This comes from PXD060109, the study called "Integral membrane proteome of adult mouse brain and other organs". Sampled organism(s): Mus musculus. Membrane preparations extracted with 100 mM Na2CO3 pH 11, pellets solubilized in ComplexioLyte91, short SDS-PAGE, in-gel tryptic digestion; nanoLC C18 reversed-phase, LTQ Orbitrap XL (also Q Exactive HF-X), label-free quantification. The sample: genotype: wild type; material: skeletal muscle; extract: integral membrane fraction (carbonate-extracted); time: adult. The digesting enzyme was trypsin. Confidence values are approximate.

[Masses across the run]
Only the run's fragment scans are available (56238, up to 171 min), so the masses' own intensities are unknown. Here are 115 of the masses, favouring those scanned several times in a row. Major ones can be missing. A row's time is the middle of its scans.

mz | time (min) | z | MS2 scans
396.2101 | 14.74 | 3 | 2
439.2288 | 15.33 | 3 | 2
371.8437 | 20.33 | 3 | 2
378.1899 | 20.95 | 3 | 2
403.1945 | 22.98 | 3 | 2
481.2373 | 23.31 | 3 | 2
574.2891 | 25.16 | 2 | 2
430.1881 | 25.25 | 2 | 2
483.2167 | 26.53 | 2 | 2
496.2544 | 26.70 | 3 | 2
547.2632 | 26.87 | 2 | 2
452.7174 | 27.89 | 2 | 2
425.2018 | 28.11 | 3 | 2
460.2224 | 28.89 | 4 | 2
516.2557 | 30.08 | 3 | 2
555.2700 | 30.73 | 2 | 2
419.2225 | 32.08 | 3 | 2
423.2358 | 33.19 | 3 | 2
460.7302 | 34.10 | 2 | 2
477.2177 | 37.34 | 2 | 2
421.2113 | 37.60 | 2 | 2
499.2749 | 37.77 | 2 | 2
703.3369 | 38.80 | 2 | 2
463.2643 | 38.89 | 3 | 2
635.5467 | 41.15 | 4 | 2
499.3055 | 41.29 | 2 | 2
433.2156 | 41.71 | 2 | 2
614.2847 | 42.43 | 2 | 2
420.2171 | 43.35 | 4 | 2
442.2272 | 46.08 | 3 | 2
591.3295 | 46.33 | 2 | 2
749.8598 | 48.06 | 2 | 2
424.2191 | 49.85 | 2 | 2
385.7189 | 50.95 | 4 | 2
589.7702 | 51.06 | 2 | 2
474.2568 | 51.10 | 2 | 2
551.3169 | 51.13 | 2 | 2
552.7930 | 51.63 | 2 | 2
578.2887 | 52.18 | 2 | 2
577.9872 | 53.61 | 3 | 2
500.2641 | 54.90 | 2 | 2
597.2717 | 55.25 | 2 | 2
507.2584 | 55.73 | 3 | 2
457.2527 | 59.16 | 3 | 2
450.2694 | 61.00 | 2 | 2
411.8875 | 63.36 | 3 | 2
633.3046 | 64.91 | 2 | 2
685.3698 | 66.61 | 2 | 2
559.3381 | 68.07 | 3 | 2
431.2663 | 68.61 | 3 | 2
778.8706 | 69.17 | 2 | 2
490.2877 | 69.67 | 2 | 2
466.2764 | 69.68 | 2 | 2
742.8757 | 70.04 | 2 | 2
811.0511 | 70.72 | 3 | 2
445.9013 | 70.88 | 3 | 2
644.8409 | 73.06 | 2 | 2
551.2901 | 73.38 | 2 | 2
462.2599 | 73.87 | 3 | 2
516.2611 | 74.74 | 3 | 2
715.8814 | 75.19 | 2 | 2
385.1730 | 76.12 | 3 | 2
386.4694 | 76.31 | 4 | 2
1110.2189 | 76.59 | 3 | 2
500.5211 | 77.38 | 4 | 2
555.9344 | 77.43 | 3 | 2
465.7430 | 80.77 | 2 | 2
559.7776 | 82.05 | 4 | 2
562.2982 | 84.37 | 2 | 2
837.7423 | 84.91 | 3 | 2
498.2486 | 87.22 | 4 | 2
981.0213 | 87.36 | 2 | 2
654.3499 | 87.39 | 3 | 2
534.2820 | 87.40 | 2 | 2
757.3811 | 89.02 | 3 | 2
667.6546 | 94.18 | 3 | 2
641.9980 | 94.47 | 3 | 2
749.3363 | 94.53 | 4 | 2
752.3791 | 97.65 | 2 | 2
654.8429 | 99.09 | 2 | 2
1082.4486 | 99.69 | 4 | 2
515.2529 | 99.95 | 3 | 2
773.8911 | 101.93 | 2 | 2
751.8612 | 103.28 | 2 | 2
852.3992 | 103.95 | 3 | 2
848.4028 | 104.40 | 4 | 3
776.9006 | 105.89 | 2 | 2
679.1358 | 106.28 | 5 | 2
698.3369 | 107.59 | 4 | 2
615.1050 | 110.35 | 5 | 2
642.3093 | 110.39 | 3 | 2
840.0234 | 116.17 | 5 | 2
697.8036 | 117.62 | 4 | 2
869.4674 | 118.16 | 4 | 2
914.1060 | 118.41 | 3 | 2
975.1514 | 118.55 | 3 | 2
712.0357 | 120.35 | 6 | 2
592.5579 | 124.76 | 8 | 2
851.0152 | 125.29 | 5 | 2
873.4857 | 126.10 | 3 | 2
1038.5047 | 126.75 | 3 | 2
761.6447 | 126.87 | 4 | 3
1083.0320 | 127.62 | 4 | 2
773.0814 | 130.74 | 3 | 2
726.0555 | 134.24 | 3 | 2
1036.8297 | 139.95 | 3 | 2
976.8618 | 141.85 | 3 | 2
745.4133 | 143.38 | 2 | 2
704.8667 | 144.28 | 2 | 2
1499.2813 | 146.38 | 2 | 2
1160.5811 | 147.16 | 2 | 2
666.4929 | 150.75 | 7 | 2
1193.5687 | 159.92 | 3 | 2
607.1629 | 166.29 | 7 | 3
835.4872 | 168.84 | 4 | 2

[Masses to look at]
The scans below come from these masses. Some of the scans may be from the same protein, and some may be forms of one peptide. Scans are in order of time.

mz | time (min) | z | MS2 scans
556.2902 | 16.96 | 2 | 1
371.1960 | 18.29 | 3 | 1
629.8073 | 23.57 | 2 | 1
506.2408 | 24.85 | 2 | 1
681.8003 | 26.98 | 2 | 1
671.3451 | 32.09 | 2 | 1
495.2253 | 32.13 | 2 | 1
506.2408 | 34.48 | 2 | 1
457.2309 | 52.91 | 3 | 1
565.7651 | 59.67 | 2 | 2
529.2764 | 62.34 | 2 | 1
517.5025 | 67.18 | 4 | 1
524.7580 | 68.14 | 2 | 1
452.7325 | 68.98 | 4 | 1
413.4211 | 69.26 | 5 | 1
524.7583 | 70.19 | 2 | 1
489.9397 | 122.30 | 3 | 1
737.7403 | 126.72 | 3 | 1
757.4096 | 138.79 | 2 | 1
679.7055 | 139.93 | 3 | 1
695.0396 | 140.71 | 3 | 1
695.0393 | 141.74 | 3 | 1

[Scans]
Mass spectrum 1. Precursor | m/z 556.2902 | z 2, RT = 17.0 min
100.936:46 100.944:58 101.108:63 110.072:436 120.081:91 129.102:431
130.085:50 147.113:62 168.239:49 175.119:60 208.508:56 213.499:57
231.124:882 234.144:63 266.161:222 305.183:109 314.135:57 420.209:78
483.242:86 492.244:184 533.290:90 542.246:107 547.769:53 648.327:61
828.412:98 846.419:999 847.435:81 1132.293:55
Putative peptide: KHPTDLDASK (firm)
Source protein: Creatine kinase S-type, mitochondrial (Ckmt2, Q6P8J7)
Peak annotations:
- 101.108: a1
- 110.072: immonium H
- 129.102: y1-18
- 130.085: y1-17
- 147.113: y1
- 234.144: y2
- 266.161: b2
- 305.183: y3
- 314.135: PTD internal
- 420.209: y4
- 483.242: b9^2+
- 492.244: y9^2+
- 533.290: y5
- 542.246: PTDLD internal
- 648.327: y6
- 828.412: y8-18
- 846.419: y8

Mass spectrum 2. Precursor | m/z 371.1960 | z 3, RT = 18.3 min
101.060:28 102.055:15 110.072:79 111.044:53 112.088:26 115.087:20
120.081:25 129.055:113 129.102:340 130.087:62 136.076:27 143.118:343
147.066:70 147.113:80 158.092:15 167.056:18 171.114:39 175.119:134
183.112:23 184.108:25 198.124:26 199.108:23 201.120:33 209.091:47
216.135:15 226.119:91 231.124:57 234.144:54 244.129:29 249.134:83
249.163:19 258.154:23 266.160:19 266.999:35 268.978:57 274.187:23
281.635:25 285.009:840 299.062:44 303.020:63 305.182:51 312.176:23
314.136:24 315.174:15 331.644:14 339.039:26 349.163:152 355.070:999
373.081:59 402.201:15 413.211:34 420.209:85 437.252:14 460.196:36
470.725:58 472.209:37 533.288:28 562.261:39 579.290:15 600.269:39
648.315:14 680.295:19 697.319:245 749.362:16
The same neutral mass as scan 1, at another charge. Recurring here: scan 1's b2, y1, y2, y3, y4, y5 and y6.
Putative peptide: KHPTDLDASK (good)
Source protein: Creatine kinase S-type, mitochondrial (Ckmt2, Q6P8J7)
Peak annotations:
- 110.072: immonium H
- 129.102: y1-18
- 130.087: y1-17
- 147.113: y1
- 216.135: y2-18
- 234.144: y2
- 249.134: b2-17
- 266.160: b2
- 281.635: b5-17^2+
- 305.182: y3
- 402.201: y4-18
- 420.209: y4
- 533.288: y5
- 562.261: b5-17
- 579.290: b5
- 648.315: y6
- 749.362: y7

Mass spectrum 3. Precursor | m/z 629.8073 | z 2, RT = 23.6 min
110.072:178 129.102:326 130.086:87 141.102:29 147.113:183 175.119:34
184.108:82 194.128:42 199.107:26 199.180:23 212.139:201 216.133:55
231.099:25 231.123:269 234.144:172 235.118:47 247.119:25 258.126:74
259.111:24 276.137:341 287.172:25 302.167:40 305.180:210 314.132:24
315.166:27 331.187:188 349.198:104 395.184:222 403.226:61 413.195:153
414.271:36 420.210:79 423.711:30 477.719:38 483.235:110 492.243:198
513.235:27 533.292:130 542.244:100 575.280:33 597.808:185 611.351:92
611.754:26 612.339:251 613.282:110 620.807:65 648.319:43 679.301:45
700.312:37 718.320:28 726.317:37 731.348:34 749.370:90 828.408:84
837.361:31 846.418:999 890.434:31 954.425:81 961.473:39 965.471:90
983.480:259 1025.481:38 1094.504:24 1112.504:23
Against scan 2, the neutral mass is about 147.03 Da heavier. Recurring here: that scan's y1, y2, y3, y4, y5, y6 and y7. Moved by the same mass: that scan's b2 to 413.195 (b3 here), b5 to 726.317 (b6 here).
Putative peptide: M[+15.9949]KHPTDLDASK (firm)
Source protein: Creatine kinase S-type, mitochondrial (Ckmt2, Q6P8J7)
Peak annotations:
- 110.072: immonium H
- 129.102: y1-18
- 130.086: y1-17
- 147.113: y1
- 199.107: PT internal
- 212.139: b2-64
- 216.133: y2-18
- 234.144: y2
- 235.118: HP internal
- 258.126: b2-18
- 259.111: b2-17
- 276.137: b2
- 287.172: y3-18
- 305.180: y3
- 314.132: PTD internal
- 349.198: b3-64
- 395.184: b3-18
- 413.195: b3
- 420.210: y4
- 423.711: y8^2+
- 477.719: b8^2+
- 483.235: y9-18^2+
- 492.243: y9^2+
- 513.235: b9^2+
- 533.292: y5
- 542.244: PTDLD internal
- 597.808: parent-64^2+
- 613.282: PTDLDA internal
- 620.807: parent-18^2+
- 648.319: y6
- 726.317: b6
- 731.348: y7-18
- 749.370: y7
- 828.408: y8-18
- 846.418: y8
- 890.434: b8-64
- 954.425: b8
- 961.473: b9-64
- 965.471: y9-18
- 983.480: y9
- 1025.481: b9
- 1094.504: b10-18
- 1112.504: b10

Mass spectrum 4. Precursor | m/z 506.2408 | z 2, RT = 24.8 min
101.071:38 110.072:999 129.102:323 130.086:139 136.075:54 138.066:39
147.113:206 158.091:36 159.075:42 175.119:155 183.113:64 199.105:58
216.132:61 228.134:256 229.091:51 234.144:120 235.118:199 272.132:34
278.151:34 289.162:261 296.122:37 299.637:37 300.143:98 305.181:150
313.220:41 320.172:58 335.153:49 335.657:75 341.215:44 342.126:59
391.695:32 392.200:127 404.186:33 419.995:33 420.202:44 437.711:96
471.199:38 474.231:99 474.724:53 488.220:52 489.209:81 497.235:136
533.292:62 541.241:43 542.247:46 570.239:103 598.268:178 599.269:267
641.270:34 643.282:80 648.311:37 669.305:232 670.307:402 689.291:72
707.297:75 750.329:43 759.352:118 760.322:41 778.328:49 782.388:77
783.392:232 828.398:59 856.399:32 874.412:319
Against scan 1, this peptide measures about 100.10 Da lighter. The peaks in common include that scan's y1, y2, y3 and y5.
Putative peptide: HPT[+27.9949]DLDASK (good)
Source protein: Creatine kinase S-type, mitochondrial (Ckmt2, Q6P8J7)
Peak annotations:
- 110.072: immonium H
- 129.102: y1-18
- 130.086: y1-17
- 147.113: y1
- 159.075: AS internal
- 216.132: y2-18
- 234.144: y2
- 235.118: b2
- 305.181: y3
- 342.126: PT[+27.9949]D internal
- 437.711: y8^2+
- 497.235: parent-18^2+
- 533.292: y5
- 570.239: PT[+27.9949]DLD internal
- 689.291: b6-18
- 707.297: b6
- 759.352: y7-18
- 760.322: b7-18
- 778.328: b7
- 856.399: y8-18
- 874.412: y8

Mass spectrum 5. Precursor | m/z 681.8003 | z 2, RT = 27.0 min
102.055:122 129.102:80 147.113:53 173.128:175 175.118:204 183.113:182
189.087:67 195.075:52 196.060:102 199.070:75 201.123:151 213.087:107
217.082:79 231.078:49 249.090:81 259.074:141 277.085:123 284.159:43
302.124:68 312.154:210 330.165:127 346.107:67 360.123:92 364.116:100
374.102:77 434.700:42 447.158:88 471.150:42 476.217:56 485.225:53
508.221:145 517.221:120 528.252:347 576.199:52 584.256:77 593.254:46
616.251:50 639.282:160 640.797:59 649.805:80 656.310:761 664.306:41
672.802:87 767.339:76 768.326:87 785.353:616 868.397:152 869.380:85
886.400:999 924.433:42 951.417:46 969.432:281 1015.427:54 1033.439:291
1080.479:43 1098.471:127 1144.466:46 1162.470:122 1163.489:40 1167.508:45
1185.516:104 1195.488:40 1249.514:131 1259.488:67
Putative peptide: LSEM[+15.9949]TEQD[-18.0106]QQR (good)
Source protein: Creatine kinase S-type, mitochondrial (Ckmt2, Q6P8J7)
Peak annotations:
- 102.055: immonium E
- 173.128: a2
- 175.118: y1
- 183.113: b2-18
- 189.087: SE-28 internal
- 199.070: SE-18 internal
- 201.123: b2
- 217.082: SE internal
- 231.078: M[+15.9949]T-18 internal
- 249.090: M[+15.9949]T internal
- 259.074: EM[+15.9949]-18 internal
- 277.085: EM[+15.9949] internal
- 312.154: b3-18
- 330.165: b3
- 346.107: SEM[+15.9949]-18 internal
- 364.116: SEM[+15.9949] internal
- 434.700: y7-18^2+
- 485.225: y8-64^2+
- 508.221: y8-18^2+
- 517.221: y8^2+
- 528.252: y4
- 616.251: y10-18^2+
- 639.282: y5-17
- 649.805: parent-64^2+
- 656.310: y5
- 767.339: y6-18
- 768.326: y6-17
- 785.353: y6
- 868.397: y7-18
- 869.380: y7-17
- 886.400: y7
- 969.432: y8-64
- 1015.427: y8-18
- 1033.439: y8
- 1144.466: y9-18
- 1162.470: y9
- 1185.516: y10-64
- 1249.514: y10

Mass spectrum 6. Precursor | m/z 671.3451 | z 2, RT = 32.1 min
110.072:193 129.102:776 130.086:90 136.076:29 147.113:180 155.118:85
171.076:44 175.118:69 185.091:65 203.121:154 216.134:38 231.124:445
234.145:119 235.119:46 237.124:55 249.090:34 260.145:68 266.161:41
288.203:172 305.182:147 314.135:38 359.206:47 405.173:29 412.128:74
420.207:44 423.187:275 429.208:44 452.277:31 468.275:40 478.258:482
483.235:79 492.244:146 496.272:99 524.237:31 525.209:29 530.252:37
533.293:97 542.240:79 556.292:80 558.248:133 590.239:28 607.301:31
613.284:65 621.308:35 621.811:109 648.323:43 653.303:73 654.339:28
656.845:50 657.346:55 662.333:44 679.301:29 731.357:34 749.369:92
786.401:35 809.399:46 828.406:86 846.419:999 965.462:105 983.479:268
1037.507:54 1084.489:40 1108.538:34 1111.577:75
Compared with scan 2, the neutral mass is about 230.11 Da heavier. Shared peaks include scan 2's y1, y2, y3, y4, y5, y6 and y7. Moved by the same mass: scan 2's b2 to 496.272 (b4 here), b5 to 809.399 (b7 here).
Putative peptide: VMKHPTDLDASK (firm)
Source protein: Creatine kinase S-type, mitochondrial (Ckmt2, Q6P8J7)
Peak annotations:
- 110.072: immonium H
- 129.102: y1-18
- 130.086: y1-17
- 147.113: y1
- 203.121: a2
- 216.134: y2-18
- 234.145: y2
- 235.119: HP internal
- 260.145: MK internal
- 266.161: KH internal
- 305.182: y3
- 314.135: PTD internal
- 420.207: y4
- 468.275: a4
- 478.258: b4-18
- 483.235: y9-18^2+
- 492.244: y9^2+
- 496.272: b4
- 533.293: y5
- 556.292: y10^2+
- 613.284: PTDLDA internal
- 621.811: y11^2+
- 648.323: y6
- 731.357: y7-18
- 749.369: y7
- 809.399: b7
- 828.406: y8-18
- 846.419: y8
- 965.462: y9-18
- 983.479: y9
- 1037.507: b9
- 1108.538: b10
- 1111.577: y10

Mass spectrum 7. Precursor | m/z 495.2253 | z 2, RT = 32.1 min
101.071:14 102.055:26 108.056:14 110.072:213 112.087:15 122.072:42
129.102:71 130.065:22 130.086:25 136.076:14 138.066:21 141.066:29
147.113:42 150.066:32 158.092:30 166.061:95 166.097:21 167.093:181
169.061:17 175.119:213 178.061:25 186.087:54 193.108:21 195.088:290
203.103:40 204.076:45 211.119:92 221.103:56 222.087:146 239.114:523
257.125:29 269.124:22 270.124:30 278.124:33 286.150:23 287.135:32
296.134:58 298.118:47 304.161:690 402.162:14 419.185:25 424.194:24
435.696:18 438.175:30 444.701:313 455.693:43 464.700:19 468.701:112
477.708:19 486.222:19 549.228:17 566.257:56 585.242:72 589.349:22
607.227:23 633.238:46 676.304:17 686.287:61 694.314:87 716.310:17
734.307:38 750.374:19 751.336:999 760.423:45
Putative peptide: THGQFDER (firm)
Source protein: Creatine kinase S-type, mitochondrial (Ckmt2, Q6P8J7)
Peak annotations:
- 101.071: immonium Q
- 102.055: immonium E
- 110.072: immonium H
- 112.087: immonium R-17
- 158.092: y1-17
- 167.093: HG-28 internal
- 175.119: y1
- 186.087: GQ internal
- 195.088: HG internal
- 211.119: a2
- 221.103: b2-18
- 239.114: b2
- 278.124: b3-18
- 286.150: y2-18
- 287.135: y2-17
- 296.134: b3
- 304.161: y2
- 402.162: y3-17
- 419.185: y3
- 424.194: b4
- 435.696: y7-18^2+
- 444.701: y7^2+
- 486.222: parent-18^2+
- 549.228: y4-17
- 566.257: y4
- 676.304: y5-18
- 686.287: b6
- 694.314: y5
- 734.307: y6-17
- 751.336: y6

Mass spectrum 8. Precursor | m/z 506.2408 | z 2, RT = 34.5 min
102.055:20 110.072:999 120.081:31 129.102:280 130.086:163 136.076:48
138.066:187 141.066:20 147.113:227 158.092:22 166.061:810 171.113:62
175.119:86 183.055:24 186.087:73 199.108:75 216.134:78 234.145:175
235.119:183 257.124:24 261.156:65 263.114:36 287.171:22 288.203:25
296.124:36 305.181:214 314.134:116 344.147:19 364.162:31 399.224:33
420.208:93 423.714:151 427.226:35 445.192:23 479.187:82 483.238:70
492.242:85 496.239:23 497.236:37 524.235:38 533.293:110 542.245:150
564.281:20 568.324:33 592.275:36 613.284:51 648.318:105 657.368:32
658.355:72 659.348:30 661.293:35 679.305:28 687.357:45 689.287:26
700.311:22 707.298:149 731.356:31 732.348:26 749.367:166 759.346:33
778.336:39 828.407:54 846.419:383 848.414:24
The same precursor as scan 4, but 10 min later. A modification may sit on another residue here, which would move the fragments between the two sites. The peaks in common include scan 4's b6, b7, y1, y2, y3 and y5.
Putative peptide: [+27.9949]-HPTDLDASK (good)
Source protein: Creatine kinase S-type, mitochondrial (Ckmt2, Q6P8J7)
Peak annotations:
- 110.072: immonium H
- 129.102: y1-18
- 130.086: y1-17
- 138.066: a1
- 147.113: y1
- 166.061: b1
- 171.113: PT-28 internal
- 199.108: PT internal
- 216.134: y2-18
- 234.145: y2
- 235.119: a2
- 263.114: b2
- 287.171: y3-18
- 296.124: PTD-18 internal
- 305.181: y3
- 314.134: PTD internal
- 344.147: DLD internal
- 364.162: b3
- 420.208: y4
- 423.714: y8^2+
- 445.192: TDLD internal
- 479.187: b4
- 497.236: parent-18^2+
- 533.293: y5
- 542.245: PTDLD internal
- 564.281: a5
- 592.275: b5
- 613.284: PTDLDA internal
- 648.318: y6
- 679.305: a6
- 689.287: b6-18
- 707.298: b6
- 731.356: y7-18
- 749.367: y7
- 778.336: b7
- 828.407: y8-18
- 846.419: y8

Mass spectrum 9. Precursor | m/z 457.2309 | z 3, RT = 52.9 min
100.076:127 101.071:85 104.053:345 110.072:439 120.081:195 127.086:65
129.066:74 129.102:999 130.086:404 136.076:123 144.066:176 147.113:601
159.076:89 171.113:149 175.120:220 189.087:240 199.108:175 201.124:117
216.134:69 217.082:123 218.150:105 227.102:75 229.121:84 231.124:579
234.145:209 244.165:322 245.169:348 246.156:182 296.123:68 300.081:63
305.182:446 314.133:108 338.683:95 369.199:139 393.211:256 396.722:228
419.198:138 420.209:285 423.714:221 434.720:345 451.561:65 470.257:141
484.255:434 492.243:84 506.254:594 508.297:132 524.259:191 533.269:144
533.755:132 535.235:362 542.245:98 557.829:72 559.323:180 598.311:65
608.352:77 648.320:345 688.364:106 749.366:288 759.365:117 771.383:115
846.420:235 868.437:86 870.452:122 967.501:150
Against scan 6, this peptide measures about 28.00 Da heavier. Recurring here: scan 6's y1, y2, y3, y4, y6, y7, y8 and y9^2+.
Putative peptide: [+27.9949]-VMKHPTDLDASK (fair)
Source protein: Creatine kinase S-type, mitochondrial (Ckmt2, Q6P8J7), if the peptide is right
Peak annotations:
- 100.076: a1
- 104.053: immonium M
- 110.072: immonium H
- 129.102: y1-18
- 130.086: y1-17
- 147.113: y1
- 216.134: y2-18
- 234.145: y2
- 296.123: PTD-18 internal
- 305.182: y3
- 314.133: PTD internal
- 369.199: b3-18
- 419.198: b7^2+
- 420.209: y4
- 423.714: y8^2+
- 492.243: y9^2+
- 506.254: b4-18
- 542.245: PTDLD internal
- 648.320: y6
- 749.366: y7
- 846.420: y8

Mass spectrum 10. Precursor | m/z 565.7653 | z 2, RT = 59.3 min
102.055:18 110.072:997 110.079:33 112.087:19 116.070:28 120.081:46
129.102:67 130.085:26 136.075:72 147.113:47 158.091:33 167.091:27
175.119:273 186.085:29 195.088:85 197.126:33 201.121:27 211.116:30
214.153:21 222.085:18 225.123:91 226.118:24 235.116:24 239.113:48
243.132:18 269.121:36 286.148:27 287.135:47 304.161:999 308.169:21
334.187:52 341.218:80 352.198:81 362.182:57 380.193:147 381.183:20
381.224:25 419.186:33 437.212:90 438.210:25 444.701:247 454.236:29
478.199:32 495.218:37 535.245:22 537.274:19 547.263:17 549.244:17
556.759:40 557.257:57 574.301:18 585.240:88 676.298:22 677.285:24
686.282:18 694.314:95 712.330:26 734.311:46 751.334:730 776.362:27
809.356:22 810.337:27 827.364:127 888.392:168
Compared with scan 7, this peptide measures about 141.08 Da heavier. Shared peaks include scan 7's y1, y2, y3, y5, y6 and y7^2+. Shifted by that mass: scan 7's b2 to 380.193 (b3 here), b3 to 437.212 (b4 here), b6 to 827.364 (b7 here).
Putative peptide: [+27.9949]-ITHGQFDER (good)
Source protein: Creatine kinase S-type, mitochondrial (Ckmt2, Q6P8J7)
Peak annotations:
- 102.055: immonium E
- 110.072: immonium H
- 112.087: immonium R-17
- 120.081: immonium F
- 158.091: y1-17
- 167.091: HG-28 internal
- 175.119: y1
- 186.085: GQ internal
- 195.088: HG internal
- 211.116: TH-28 internal
- 225.123: b2-18
- 239.113: TH internal
- 243.132: b2
- 286.148: y2-18
- 287.135: y2-17
- 304.161: y2
- 352.198: a3
- 362.182: b3-18
- 380.193: b3
- 419.186: y3
- 437.212: b4
- 444.701: y7^2+
- 495.218: y8^2+
- 547.263: b5-18
- 556.759: parent-18^2+
- 557.257: parent-17^2+
- 676.298: y5-18
- 677.285: y5-17
- 694.314: y5
- 712.330: b6
- 734.311: y6-17
- 751.334: y6
- 809.356: b7-18
- 810.337: b7-17
- 827.364: b7
- 888.392: y7

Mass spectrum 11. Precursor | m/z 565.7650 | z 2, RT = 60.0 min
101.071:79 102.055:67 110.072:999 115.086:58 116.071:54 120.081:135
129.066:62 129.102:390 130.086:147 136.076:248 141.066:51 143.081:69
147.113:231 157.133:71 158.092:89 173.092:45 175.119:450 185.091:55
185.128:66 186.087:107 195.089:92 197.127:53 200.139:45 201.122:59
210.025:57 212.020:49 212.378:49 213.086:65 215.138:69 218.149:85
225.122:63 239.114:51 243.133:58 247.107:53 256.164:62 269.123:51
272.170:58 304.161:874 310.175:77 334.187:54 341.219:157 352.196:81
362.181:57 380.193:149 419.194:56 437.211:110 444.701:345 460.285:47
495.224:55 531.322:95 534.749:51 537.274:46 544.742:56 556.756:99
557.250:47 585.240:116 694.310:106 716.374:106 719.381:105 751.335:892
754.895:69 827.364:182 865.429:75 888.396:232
The same precursor as scan 10. The peaks in common include that scan's y1, y2, y3, y5, y6, y7, y7^2+ and y8^2+.
Putative peptide: [+27.9949]-ITHGQFDER (good)
Source protein: Creatine kinase S-type, mitochondrial (Ckmt2, Q6P8J7)
Peak annotations:
- 101.071: immonium Q
- 102.055: immonium E
- 110.072: immonium H
- 120.081: immonium F
- 158.092: y1-17
- 175.119: y1
- 186.087: GQ internal
- 195.089: HG internal
- 215.138: a2
- 225.122: b2-18
- 239.114: TH internal
- 243.133: b2
- 304.161: y2
- 352.196: a3
- 362.181: b3-18
- 380.193: b3
- 419.194: y3
- 437.211: b4
- 444.701: y7^2+
- 495.224: y8^2+
- 556.756: parent-18^2+
- 557.250: parent-17^2+
- 694.310: y5
- 751.335: y6
- 827.364: b7
- 888.396: y7

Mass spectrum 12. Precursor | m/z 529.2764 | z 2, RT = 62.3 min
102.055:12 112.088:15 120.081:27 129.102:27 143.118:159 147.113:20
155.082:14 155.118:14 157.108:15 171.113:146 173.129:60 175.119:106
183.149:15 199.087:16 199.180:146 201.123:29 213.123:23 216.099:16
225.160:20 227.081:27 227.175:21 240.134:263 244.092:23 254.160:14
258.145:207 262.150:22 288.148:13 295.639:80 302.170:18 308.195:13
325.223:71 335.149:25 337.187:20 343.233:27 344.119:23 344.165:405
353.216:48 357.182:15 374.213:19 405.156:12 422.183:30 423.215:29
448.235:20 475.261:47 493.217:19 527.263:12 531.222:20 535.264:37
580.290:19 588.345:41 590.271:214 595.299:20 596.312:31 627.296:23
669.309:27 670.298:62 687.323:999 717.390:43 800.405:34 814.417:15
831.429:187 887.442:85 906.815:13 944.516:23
Putative peptide: GLSLPPAC[+57.0215]SR (firm)
Source protein: Creatine kinase S-type, mitochondrial (Ckmt2, Q6P8J7)
Peak annotations:
- 112.088: immonium R-17
- 143.118: a2
- 157.108: y1-18
- 171.113: b2
- 173.129: LS-28 internal
- 175.119: y1
- 201.123: LS internal
- 240.134: b3-18
- 258.145: b3
- 262.150: y2
- 295.639: y5^2+
- 308.195: LPP internal
- 344.165: y6^2+
- 353.216: b4-18
- 405.156: y3-17
- 422.183: y3
- 493.217: y4
- 590.271: y5
- 669.309: y6-18
- 670.298: y6-17
- 687.323: y6
- 800.405: y7
- 887.442: y8
Probably mixed in: LINELTAQR (2+), giving b2 227.175, y3 374.213, y4 475.261, y5 588.345, y6 717.390, y7 831.429, y8 944.516

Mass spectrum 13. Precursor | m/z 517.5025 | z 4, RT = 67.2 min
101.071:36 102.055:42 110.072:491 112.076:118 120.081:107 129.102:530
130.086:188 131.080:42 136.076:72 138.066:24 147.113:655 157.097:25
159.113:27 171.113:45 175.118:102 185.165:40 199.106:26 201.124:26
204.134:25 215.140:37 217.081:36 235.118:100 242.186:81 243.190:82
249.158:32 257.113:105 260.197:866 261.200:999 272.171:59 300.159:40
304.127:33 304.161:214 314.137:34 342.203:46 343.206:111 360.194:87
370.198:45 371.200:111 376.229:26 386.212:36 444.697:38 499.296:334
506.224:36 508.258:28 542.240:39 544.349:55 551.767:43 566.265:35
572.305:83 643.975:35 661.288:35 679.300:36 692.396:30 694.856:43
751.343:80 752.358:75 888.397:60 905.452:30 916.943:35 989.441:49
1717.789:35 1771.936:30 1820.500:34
Relative to scan 7, this peptide measures about 1077.54 Da heavier. The peaks in common include scan 7's y1, y2, y4, y6 and y7^2+.
Putative peptide: HPTDLDASKITHGQFDER (firm)
Source protein: Creatine kinase S-type, mitochondrial (Ckmt2, Q6P8J7)
Peak annotations:
- 101.071: immonium Q
- 102.055: immonium E
- 110.072: immonium H
- 120.081: immonium F
- 175.118: y1
- 235.118: b2
- 304.161: y2
- 314.137: PTD internal
- 360.194: b10^3+
- 444.697: y7^2+
- 551.767: y9^2+
- 566.265: y4
- 643.975: y17^3+
- 661.288: b6-18
- 679.300: b6
- 694.856: y12^2+
- 751.343: y6
- 752.358: y13^2+
- 888.397: y7
- 916.943: y16^2+
- 989.441: y8

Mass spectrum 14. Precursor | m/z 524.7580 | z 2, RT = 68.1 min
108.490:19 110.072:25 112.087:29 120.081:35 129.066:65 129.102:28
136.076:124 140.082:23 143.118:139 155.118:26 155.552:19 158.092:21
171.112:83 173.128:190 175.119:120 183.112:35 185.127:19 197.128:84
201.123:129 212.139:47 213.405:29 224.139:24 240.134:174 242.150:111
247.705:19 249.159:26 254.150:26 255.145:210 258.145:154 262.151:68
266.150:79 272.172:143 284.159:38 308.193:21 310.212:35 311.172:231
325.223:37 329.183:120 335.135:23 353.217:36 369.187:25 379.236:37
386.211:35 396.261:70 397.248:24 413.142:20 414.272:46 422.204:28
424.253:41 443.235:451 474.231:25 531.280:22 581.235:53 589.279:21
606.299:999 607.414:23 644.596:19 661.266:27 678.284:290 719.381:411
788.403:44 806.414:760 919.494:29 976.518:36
Relative to scan 12, this peptide measures about 9.04 Da lighter. Shared peaks include that scan's b2, b3, y1 and y2. Moved by the same mass: scan 12's y3 to 413.142, y5 to 581.235, y6 to 678.284.
Putative peptide: GLSLPPAC[+47.9847]SR (good)
Source protein: Creatine kinase S-type, mitochondrial (Ckmt2, Q6P8J7)
Peak annotations:
- 112.087: immonium R-17
- 143.118: a2
- 158.092: y1-17
- 171.112: b2
- 175.119: y1
- 240.134: b3-18
- 258.145: b3
- 262.151: y2
- 353.217: b4-18
- 413.142: y3
- 581.235: y5
- 661.266: y6-17
- 678.284: y6

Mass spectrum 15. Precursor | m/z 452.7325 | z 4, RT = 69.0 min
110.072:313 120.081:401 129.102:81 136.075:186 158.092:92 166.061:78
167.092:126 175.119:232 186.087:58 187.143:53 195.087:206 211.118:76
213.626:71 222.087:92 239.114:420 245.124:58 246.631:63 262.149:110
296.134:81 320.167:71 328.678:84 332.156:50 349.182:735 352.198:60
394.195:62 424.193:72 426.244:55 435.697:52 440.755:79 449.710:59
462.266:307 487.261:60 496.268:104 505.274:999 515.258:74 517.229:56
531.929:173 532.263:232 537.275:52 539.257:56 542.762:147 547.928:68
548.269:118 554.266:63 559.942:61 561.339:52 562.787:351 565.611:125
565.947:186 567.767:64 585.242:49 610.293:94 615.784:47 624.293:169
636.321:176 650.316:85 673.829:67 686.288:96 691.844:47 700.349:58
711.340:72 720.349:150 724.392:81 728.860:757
Putative peptide: ITHGQFDERYVLSSR (firm)
Source protein: Creatine kinase S-type, mitochondrial (Ckmt2, Q6P8J7)
Peak annotations:
- 110.072: immonium H
- 120.081: immonium F
- 136.075: immonium Y
- 158.092: y1-17
- 167.092: HG-28 internal
- 175.119: y1
- 186.087: GQ internal
- 187.143: a2
- 195.087: HG internal
- 211.118: TH-28 internal
- 239.114: TH internal
- 245.124: y2-17
- 262.149: y2
- 296.134: THG internal
- 332.156: y3-17
- 349.182: y3
- 352.198: b3
- 424.193: THGQ internal
- 440.755: y7^2+
- 462.266: y4
- 496.268: y8-18^2+
- 505.274: y8^2+
- 531.929: y13^3+
- 532.263: y13^3+ isotope
- 537.275: b5
- 542.762: b9^2+
- 561.339: y5
- 562.787: y9^2+
- 565.611: y14^3+
- 565.947: y14^3+ isotope
- 615.784: b10-17^2+
- 624.293: b10^2+
- 636.321: y10^2+
- 673.829: b11^2+
- 691.844: y11-17^2+
- 700.349: y11^2+
- 720.349: y12-17^2+
- 724.392: y6
- 728.860: y12^2+

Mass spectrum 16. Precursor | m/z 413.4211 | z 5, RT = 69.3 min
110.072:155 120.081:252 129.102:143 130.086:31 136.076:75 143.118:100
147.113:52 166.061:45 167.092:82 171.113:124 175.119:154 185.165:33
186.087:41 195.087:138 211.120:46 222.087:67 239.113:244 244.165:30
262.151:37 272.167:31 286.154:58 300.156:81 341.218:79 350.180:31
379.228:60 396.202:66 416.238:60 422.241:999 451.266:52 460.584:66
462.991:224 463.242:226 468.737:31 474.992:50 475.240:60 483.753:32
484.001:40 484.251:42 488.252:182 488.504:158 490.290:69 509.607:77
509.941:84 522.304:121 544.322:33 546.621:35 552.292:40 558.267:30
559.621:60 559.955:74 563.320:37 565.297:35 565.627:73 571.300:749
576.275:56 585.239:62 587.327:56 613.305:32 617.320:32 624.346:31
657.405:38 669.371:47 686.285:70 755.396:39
Putative peptide: ITHGQFDERYVLSSRVR (firm)
Source protein: Creatine kinase S-type, mitochondrial (Ckmt2, Q6P8J7)
Peak annotations:
- 110.072: immonium H
- 120.081: immonium F
- 136.076: immonium Y
- 167.092: HG-28 internal
- 175.119: y1
- 186.087: GQ internal
- 195.087: HG internal
- 211.120: TH-28 internal
- 239.113: TH internal
- 379.228: y9^3+
- 422.241: y10^3+
- 460.584: y11^3+
- 490.290: y8^2+
- 509.607: y12^3+
- 509.941: y12^3+ isotope
- 552.292: y13^3+
- 571.300: y14^3+
- 587.327: y5-17
- 624.346: y10-17^2+
- 755.396: y12-17^2+

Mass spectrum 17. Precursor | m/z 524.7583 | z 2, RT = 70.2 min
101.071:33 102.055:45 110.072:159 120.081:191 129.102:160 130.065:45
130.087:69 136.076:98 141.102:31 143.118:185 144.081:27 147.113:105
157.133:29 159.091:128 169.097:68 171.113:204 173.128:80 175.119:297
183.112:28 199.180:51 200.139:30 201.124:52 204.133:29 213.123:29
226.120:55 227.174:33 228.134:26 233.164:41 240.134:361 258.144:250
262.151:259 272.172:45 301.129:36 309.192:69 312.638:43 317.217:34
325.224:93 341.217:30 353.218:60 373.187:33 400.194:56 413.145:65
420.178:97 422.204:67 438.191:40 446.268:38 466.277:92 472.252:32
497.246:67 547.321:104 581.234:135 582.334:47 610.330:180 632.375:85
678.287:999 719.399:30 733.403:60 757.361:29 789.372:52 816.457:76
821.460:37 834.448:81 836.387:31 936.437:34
Same precursor as scan 14, but 2 min later. The peaks in common include scan 14's b2, b3, y1, y2, y3, y5 and y6.
Putative peptide: GLSLPPAC[+47.9847]SR (good)
Source protein: Creatine kinase S-type, mitochondrial (Ckmt2, Q6P8J7)
Peak annotations:
- 141.102: PA-28 internal
- 143.118: a2
- 169.097: PA internal
- 171.113: b2
- 173.128: LS-28 internal
- 175.119: y1
- 183.112: LS-18 internal
- 201.124: LS internal
- 240.134: b3-18
- 258.144: b3
- 262.151: y2
- 353.218: b4-18
- 413.145: y3
- 547.321: b6-18
- 581.234: y5
- 678.287: y6

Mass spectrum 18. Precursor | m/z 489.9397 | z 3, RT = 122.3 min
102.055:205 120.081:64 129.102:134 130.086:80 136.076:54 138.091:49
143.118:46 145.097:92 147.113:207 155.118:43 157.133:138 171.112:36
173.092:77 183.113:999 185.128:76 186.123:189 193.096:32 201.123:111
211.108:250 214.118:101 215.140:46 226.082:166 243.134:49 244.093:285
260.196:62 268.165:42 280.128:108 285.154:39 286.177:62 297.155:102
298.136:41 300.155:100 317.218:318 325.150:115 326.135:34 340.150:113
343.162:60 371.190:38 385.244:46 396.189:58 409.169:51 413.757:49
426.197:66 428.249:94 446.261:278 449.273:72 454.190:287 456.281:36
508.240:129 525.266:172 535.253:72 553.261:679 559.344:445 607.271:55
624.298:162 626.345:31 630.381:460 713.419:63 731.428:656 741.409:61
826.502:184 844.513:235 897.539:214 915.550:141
Putative peptide: E[-18.0106]VENVAITALEGLK (fair) / EVE[-18.0106]NVAITALEGLK (speculative)
Source protein: Creatine kinase S-type, mitochondrial (Ckmt2, Q6P8J7)
Peak annotations under the best match:
- 102.055: immonium E
- 129.102: y1-18
- 130.086: y1-17
- 143.118: VA-28 internal
- 145.097: TA-28 internal
- 147.113: y1
- 157.133: AI-28 internal
- 171.112: VA internal
- 173.092: TA internal
- 183.113: a2
- 185.128: AI internal
- 186.123: NV-28 internal
- 193.096: b2-18
- 211.108: b2
- 214.118: NV internal
- 215.140: IT internal
- 226.082: EN-18 internal
- 243.134: LE internal
- 244.093: EN internal
- 260.196: y2
- 268.165: AIT-18 internal
- 285.154: NVA internal
- 286.177: AIT internal
- 300.155: LEG internal
- 317.218: y3
- 325.150: VEN-18 internal
- 340.150: b3
- 343.162: VEN internal
- 371.190: ALEG internal
- 385.244: VAIT internal
- 413.757: y8-18^2+
- 426.197: a4
- 428.249: y4-18
- 446.261: y4
- 449.273: y9-18^2+
- 454.190: b4
- 525.266: a5
- 535.253: b5-18
- 553.261: b5
- 559.344: y5
- 607.271: b6-17
- 624.298: b6
- 630.381: y6
- 713.419: y7-18
- 731.428: y7
- 826.502: y8-18
- 844.513: y8
- 897.539: y9-18
- 915.550: y9

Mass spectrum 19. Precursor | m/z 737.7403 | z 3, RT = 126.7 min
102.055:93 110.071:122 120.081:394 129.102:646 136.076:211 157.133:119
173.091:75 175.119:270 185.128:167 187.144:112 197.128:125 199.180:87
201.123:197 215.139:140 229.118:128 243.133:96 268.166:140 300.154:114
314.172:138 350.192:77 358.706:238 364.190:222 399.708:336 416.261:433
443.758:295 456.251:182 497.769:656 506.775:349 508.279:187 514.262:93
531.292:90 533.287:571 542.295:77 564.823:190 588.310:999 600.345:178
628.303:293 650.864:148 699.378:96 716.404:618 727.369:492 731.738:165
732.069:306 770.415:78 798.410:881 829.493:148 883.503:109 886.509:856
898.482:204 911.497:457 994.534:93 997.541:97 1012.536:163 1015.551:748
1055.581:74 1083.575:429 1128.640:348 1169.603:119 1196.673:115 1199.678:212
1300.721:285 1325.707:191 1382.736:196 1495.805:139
Putative peptide: REVENVAITALEGLKGDLAGR (firm)
Source protein: Creatine kinase S-type, mitochondrial (Ckmt2, Q6P8J7)
Peak annotations:
- 102.055: immonium E
- 157.133: AI-28 internal
- 173.091: TA internal
- 175.119: y1
- 185.128: AI internal
- 187.144: IT-28 internal
- 197.128: IT-18 internal
- 201.123: EV-28 internal
- 215.139: IT internal
- 229.118: EV internal
- 243.133: LE internal
- 300.154: LEG internal
- 314.172: ALE internal
- 350.192: y7-17^2+
- 358.706: y7^2+
- 364.190: b6^2+
- 399.708: b7^2+
- 416.261: y4
- 443.758: y9^2+
- 456.251: b8^2+
- 497.769: b9-18^2+
- 506.775: b9^2+
- 508.279: y10^2+
- 514.262: b4
- 531.292: y5
- 533.287: b10-18^2+
- 542.295: b10^2+
- 564.823: y11^2+
- 588.310: y6
- 600.345: y12^2+
- 628.303: b5
- 650.864: y13^2+
- 699.378: y7-17
- 716.404: y7
- 727.369: b6
- 731.738: parent-18^3+
- 732.069: parent-17^3+
- 770.415: a7
- 798.410: b7
- 829.493: y8
- 883.503: a8
- 886.509: y9
- 898.482: b17^2+
- 911.497: b8
- 994.534: b9-18
- 997.541: y10-18
- 1012.536: b9
- 1015.551: y10
- 1055.581: a10
- 1083.575: b10
- 1128.640: y11
- 1196.673: b11
- 1199.678: y12
- 1300.721: y13
- 1325.707: b12
- 1382.736: b13
- 1495.805: b14

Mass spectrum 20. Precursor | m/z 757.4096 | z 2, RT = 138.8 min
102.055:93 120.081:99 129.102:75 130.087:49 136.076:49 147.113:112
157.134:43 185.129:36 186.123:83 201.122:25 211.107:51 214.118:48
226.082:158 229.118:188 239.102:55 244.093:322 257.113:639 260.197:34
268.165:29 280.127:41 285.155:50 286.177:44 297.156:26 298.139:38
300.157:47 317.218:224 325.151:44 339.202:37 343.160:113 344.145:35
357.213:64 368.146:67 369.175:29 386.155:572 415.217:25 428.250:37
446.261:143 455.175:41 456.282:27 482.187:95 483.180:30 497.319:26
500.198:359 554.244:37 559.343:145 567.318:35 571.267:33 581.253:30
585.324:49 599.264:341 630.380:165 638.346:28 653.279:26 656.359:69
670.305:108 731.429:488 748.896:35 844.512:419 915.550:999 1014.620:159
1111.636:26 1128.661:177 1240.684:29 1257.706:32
Putative peptide: [+27.9949]-EVENVAITALEGLK (good)
Source protein: Creatine kinase S-type, mitochondrial (Ckmt2, Q6P8J7)
Peak annotations:
- 102.055: immonium E
- 129.102: y1-18
- 130.087: y1-17
- 147.113: y1
- 157.134: AI-28 internal
- 185.129: AI internal
- 186.123: NV-28 internal
- 214.118: NV internal
- 226.082: EN-18 internal
- 229.118: a2
- 239.102: b2-18
- 244.093: EN internal
- 257.113: b2
- 260.197: y2
- 268.165: AIT-18 internal
- 285.155: NVA internal
- 286.177: AIT internal
- 300.157: LEG internal
- 317.218: y3
- 325.151: VEN-18 internal
- 343.160: VEN internal
- 357.213: y7-18^2+
- 368.146: b3-18
- 386.155: b3
- 415.217: TALE internal
- 428.250: y4-18
- 446.261: y4
- 482.187: b4-18
- 500.198: b4
- 559.343: y5
- 581.253: b5-18
- 599.264: b5
- 630.380: y6
- 653.279: b6-17
- 670.305: b6
- 731.429: y7
- 748.896: parent-17^2+
- 844.512: y8
- 915.550: y9
- 1014.620: y10
- 1111.636: y11-17
- 1128.661: y11
- 1240.684: y12-17
- 1257.706: y12

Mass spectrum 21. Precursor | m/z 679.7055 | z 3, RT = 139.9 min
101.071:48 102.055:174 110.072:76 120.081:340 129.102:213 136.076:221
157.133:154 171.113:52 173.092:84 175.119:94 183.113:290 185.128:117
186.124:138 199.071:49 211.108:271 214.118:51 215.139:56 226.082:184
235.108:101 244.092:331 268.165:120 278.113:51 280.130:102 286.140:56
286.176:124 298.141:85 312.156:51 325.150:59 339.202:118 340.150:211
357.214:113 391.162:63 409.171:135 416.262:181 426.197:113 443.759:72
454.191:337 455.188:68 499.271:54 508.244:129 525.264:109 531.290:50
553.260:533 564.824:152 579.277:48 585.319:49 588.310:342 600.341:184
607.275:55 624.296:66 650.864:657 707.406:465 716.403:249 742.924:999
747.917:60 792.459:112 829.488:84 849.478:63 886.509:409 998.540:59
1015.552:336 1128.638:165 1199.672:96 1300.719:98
Putative peptide: EVE[-18.0106]NVAITALEGLKGDLAGR (tentative) / E[-18.0106]VENVAITALEGLKGDLAGR (tentative)
Source protein: Creatine kinase S-type, mitochondrial (Ckmt2, Q6P8J7)
Peak annotations under the best match:
- 102.055: a1
- 157.133: AI-28 internal
- 171.113: VA internal
- 173.092: TA internal
- 175.119: y1
- 185.128: AI internal
- 186.124: KG internal
- 211.108: b2-18
- 214.118: NV internal
- 215.139: IT internal
- 226.082: E[-18.0106]N internal
- 268.165: AIT-18 internal
- 286.140: GDL internal
- 286.176: AIT internal
- 312.156: a3
- 325.150: VE[-18.0106]N internal
- 340.150: b3
- 357.214: AITA internal
- 416.262: y4
- 426.197: a4
- 443.759: y9^2+
- 454.191: b4
- 499.271: y10-18^2+
- 525.264: a5
- 531.290: y5
- 553.260: b5
- 564.824: y11^2+
- 588.310: y6
- 600.341: y12^2+
- 607.275: b6-17
- 624.296: b6
- 650.864: y13^2+
- 707.406: y14^2+
- 716.403: y7
- 742.924: y15^2+
- 792.459: y16^2+
- 829.488: y8
- 849.478: y17^2+
- 886.509: y9
- 1015.552: y10
- 1128.638: y11
- 1199.672: y12
- 1300.719: y13

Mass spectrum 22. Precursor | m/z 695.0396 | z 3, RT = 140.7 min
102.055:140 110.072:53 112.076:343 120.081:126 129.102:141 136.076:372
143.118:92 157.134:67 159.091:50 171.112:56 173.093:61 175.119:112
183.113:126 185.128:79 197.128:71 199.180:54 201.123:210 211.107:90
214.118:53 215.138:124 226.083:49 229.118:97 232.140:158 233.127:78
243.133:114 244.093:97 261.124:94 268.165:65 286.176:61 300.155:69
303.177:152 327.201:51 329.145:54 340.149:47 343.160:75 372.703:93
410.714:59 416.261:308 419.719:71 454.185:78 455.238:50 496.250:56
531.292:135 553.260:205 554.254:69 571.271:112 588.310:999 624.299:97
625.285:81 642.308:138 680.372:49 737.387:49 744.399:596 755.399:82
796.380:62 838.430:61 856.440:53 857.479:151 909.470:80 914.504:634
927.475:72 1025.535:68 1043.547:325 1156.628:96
Against scan 19, the neutral mass is about 128.10 Da lighter. Recurring here: that scan's y1, y4, y5 and y6.
Putative peptide: EVENVAITALEGLK[+27.9949]GDLAGR (good)
Source protein: Creatine kinase S-type, mitochondrial (Ckmt2, Q6P8J7)
Peak annotations:
- 102.055: a1
- 143.118: VA-28 internal
- 157.134: AI-28 internal
- 171.112: VA internal
- 173.093: TA internal
- 175.119: y1
- 185.128: AI internal
- 197.128: IT-18 internal
- 201.123: a2
- 211.107: b2-18
- 214.118: NV internal
- 215.138: IT internal
- 226.083: EN-18 internal
- 229.118: b2
- 232.140: y2
- 243.133: LE internal
- 244.093: EN internal
- 268.165: AIT-18 internal
- 286.176: AIT internal
- 300.155: LEG internal
- 303.177: y3
- 327.201: GLK[+27.9949] internal
- 329.145: K[+27.9949]GD internal
- 340.149: b3-18
- 343.160: VEN internal
- 372.703: y7^2+
- 416.261: y4
- 531.292: y5
- 553.260: b5-18
- 571.271: b5
- 588.310: y6
- 624.299: b6-18
- 625.285: b6-17
- 642.308: b6
- 737.387: b7-18
- 744.399: y7
- 755.399: b7
- 838.430: b8-18
- 856.440: b8
- 857.479: y8
- 909.470: b9-18
- 914.504: y9
- 927.475: b9
- 1025.535: y10-18
- 1043.547: y10
- 1156.628: y11

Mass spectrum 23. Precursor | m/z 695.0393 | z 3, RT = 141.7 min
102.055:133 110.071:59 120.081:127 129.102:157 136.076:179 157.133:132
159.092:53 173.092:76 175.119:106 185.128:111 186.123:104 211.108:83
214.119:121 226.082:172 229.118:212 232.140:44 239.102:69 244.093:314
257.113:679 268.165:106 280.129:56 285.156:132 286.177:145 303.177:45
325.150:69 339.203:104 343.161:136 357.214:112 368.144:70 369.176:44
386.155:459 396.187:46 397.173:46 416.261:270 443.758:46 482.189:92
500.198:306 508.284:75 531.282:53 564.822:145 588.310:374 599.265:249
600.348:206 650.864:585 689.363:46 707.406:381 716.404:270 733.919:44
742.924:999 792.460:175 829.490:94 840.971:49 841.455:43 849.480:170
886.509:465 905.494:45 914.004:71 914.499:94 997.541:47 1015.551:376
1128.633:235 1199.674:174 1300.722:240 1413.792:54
The same precursor as scan 22. A modification may sit on another residue here, which would move the fragments between the two sites. Recurring here: that scan's y1, y2, y3, y4, y5 and y6.
Putative peptide: [+27.9949]-EVENVAITALEGLKGDLAGR (good)
Source protein: Creatine kinase S-type, mitochondrial (Ckmt2, Q6P8J7)
Peak annotations:
- 102.055: immonium E
- 157.133: AI-28 internal
- 173.092: TA internal
- 175.119: y1
- 185.128: AI internal
- 186.123: KG internal
- 214.119: NV internal
- 226.082: EN-18 internal
- 229.118: a2
- 232.140: y2
- 239.102: b2-18
- 244.093: EN internal
- 257.113: b2
- 268.165: AIT-18 internal
- 285.156: NVA internal
- 286.177: AIT internal
- 303.177: y3
- 325.150: VEN-18 internal
- 343.161: VEN internal
- 357.214: AITA internal
- 368.144: b3-18
- 386.155: b3
- 416.261: y4
- 443.758: y9^2+
- 482.189: b4-18
- 500.198: b4
- 508.284: y10^2+
- 531.282: y5
- 564.822: y11^2+
- 588.310: y6
- 599.265: b5
- 650.864: y13^2+
- 689.363: parent-17^3+
- 707.406: y14^2+
- 716.404: y7
- 733.919: y15-18^2+
- 742.924: y15^2+
- 792.460: y16^2+
- 829.490: y8
- 840.971: y17-17^2+
- 849.480: y17^2+
- 886.509: y9
- 905.494: y18-17^2+
- 914.004: y18^2+
- 914.499: y18^2+ isotope
- 997.541: y10-18
- 1015.551: y10
- 1128.633: y11
- 1199.674: y12
- 1300.722: y13
- 1413.792: y14

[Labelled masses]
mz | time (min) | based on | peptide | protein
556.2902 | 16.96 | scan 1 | KHPTDLDASK | Ckmt2
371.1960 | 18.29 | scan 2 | KHPTDLDASK | Ckmt2
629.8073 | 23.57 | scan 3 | M[+15.9949]KHPTDLDASK | Ckmt2
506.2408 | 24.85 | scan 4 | HPT[+27.9949]DLDASK | Ckmt2
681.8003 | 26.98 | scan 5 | LSEM[+15.9949]TEQD[-18.0106]QQR | Ckmt2
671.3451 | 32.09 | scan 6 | VMKHPTDLDASK | Ckmt2
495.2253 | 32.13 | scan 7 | THGQFDER | Ckmt2
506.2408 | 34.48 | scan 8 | [+27.9949]-HPTDLDASK | Ckmt2
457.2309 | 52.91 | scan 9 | [+27.9949]-VMKHPTDLDASK (uncertain) | Ckmt2, if the peptide is right
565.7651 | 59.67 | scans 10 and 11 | [+27.9949]-ITHGQFDER | Ckmt2
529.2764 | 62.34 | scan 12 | GLSLPPAC[+57.0215]SR | Ckmt2
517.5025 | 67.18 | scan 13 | HPTDLDASKITHGQFDER | Ckmt2
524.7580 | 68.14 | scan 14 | GLSLPPAC[+47.9847]SR | Ckmt2
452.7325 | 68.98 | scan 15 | ITHGQFDERYVLSSR | Ckmt2
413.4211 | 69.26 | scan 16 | ITHGQFDERYVLSSRVR | Ckmt2
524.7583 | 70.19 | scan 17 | GLSLPPAC[+47.9847]SR | Ckmt2
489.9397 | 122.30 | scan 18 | E[-18.0106]VENVAITALEGLK (site uncertain) | Ckmt2
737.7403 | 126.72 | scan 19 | REVENVAITALEGLKGDLAGR | Ckmt2
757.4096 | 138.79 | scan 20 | [+27.9949]-EVENVAITALEGLK | Ckmt2
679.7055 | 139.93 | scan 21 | EVE[-18.0106]NVAITALEGLKGDLAGR (site uncertain) | Ckmt2
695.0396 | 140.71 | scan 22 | EVENVAITALEGLK[+27.9949]GDLAGR | Ckmt2
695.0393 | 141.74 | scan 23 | [+27.9949]-EVENVAITALEGLKGDLAGR | Ckmt2

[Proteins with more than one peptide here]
- Scans 1, 2, 3, 4, 5, 6, 7, 8, 10, 11, 12, 13, 14, 15, 16, 17, 18, 19, 20, 21, 22 and 23: 14 peptides of Creatine kinase S-type, mitochondrial (Ckmt2, Q6P8J7). These scans cover residues 138-166, 173-182, 186-206 and 210-220 of its 419 residues. Scan 9 may belong here too.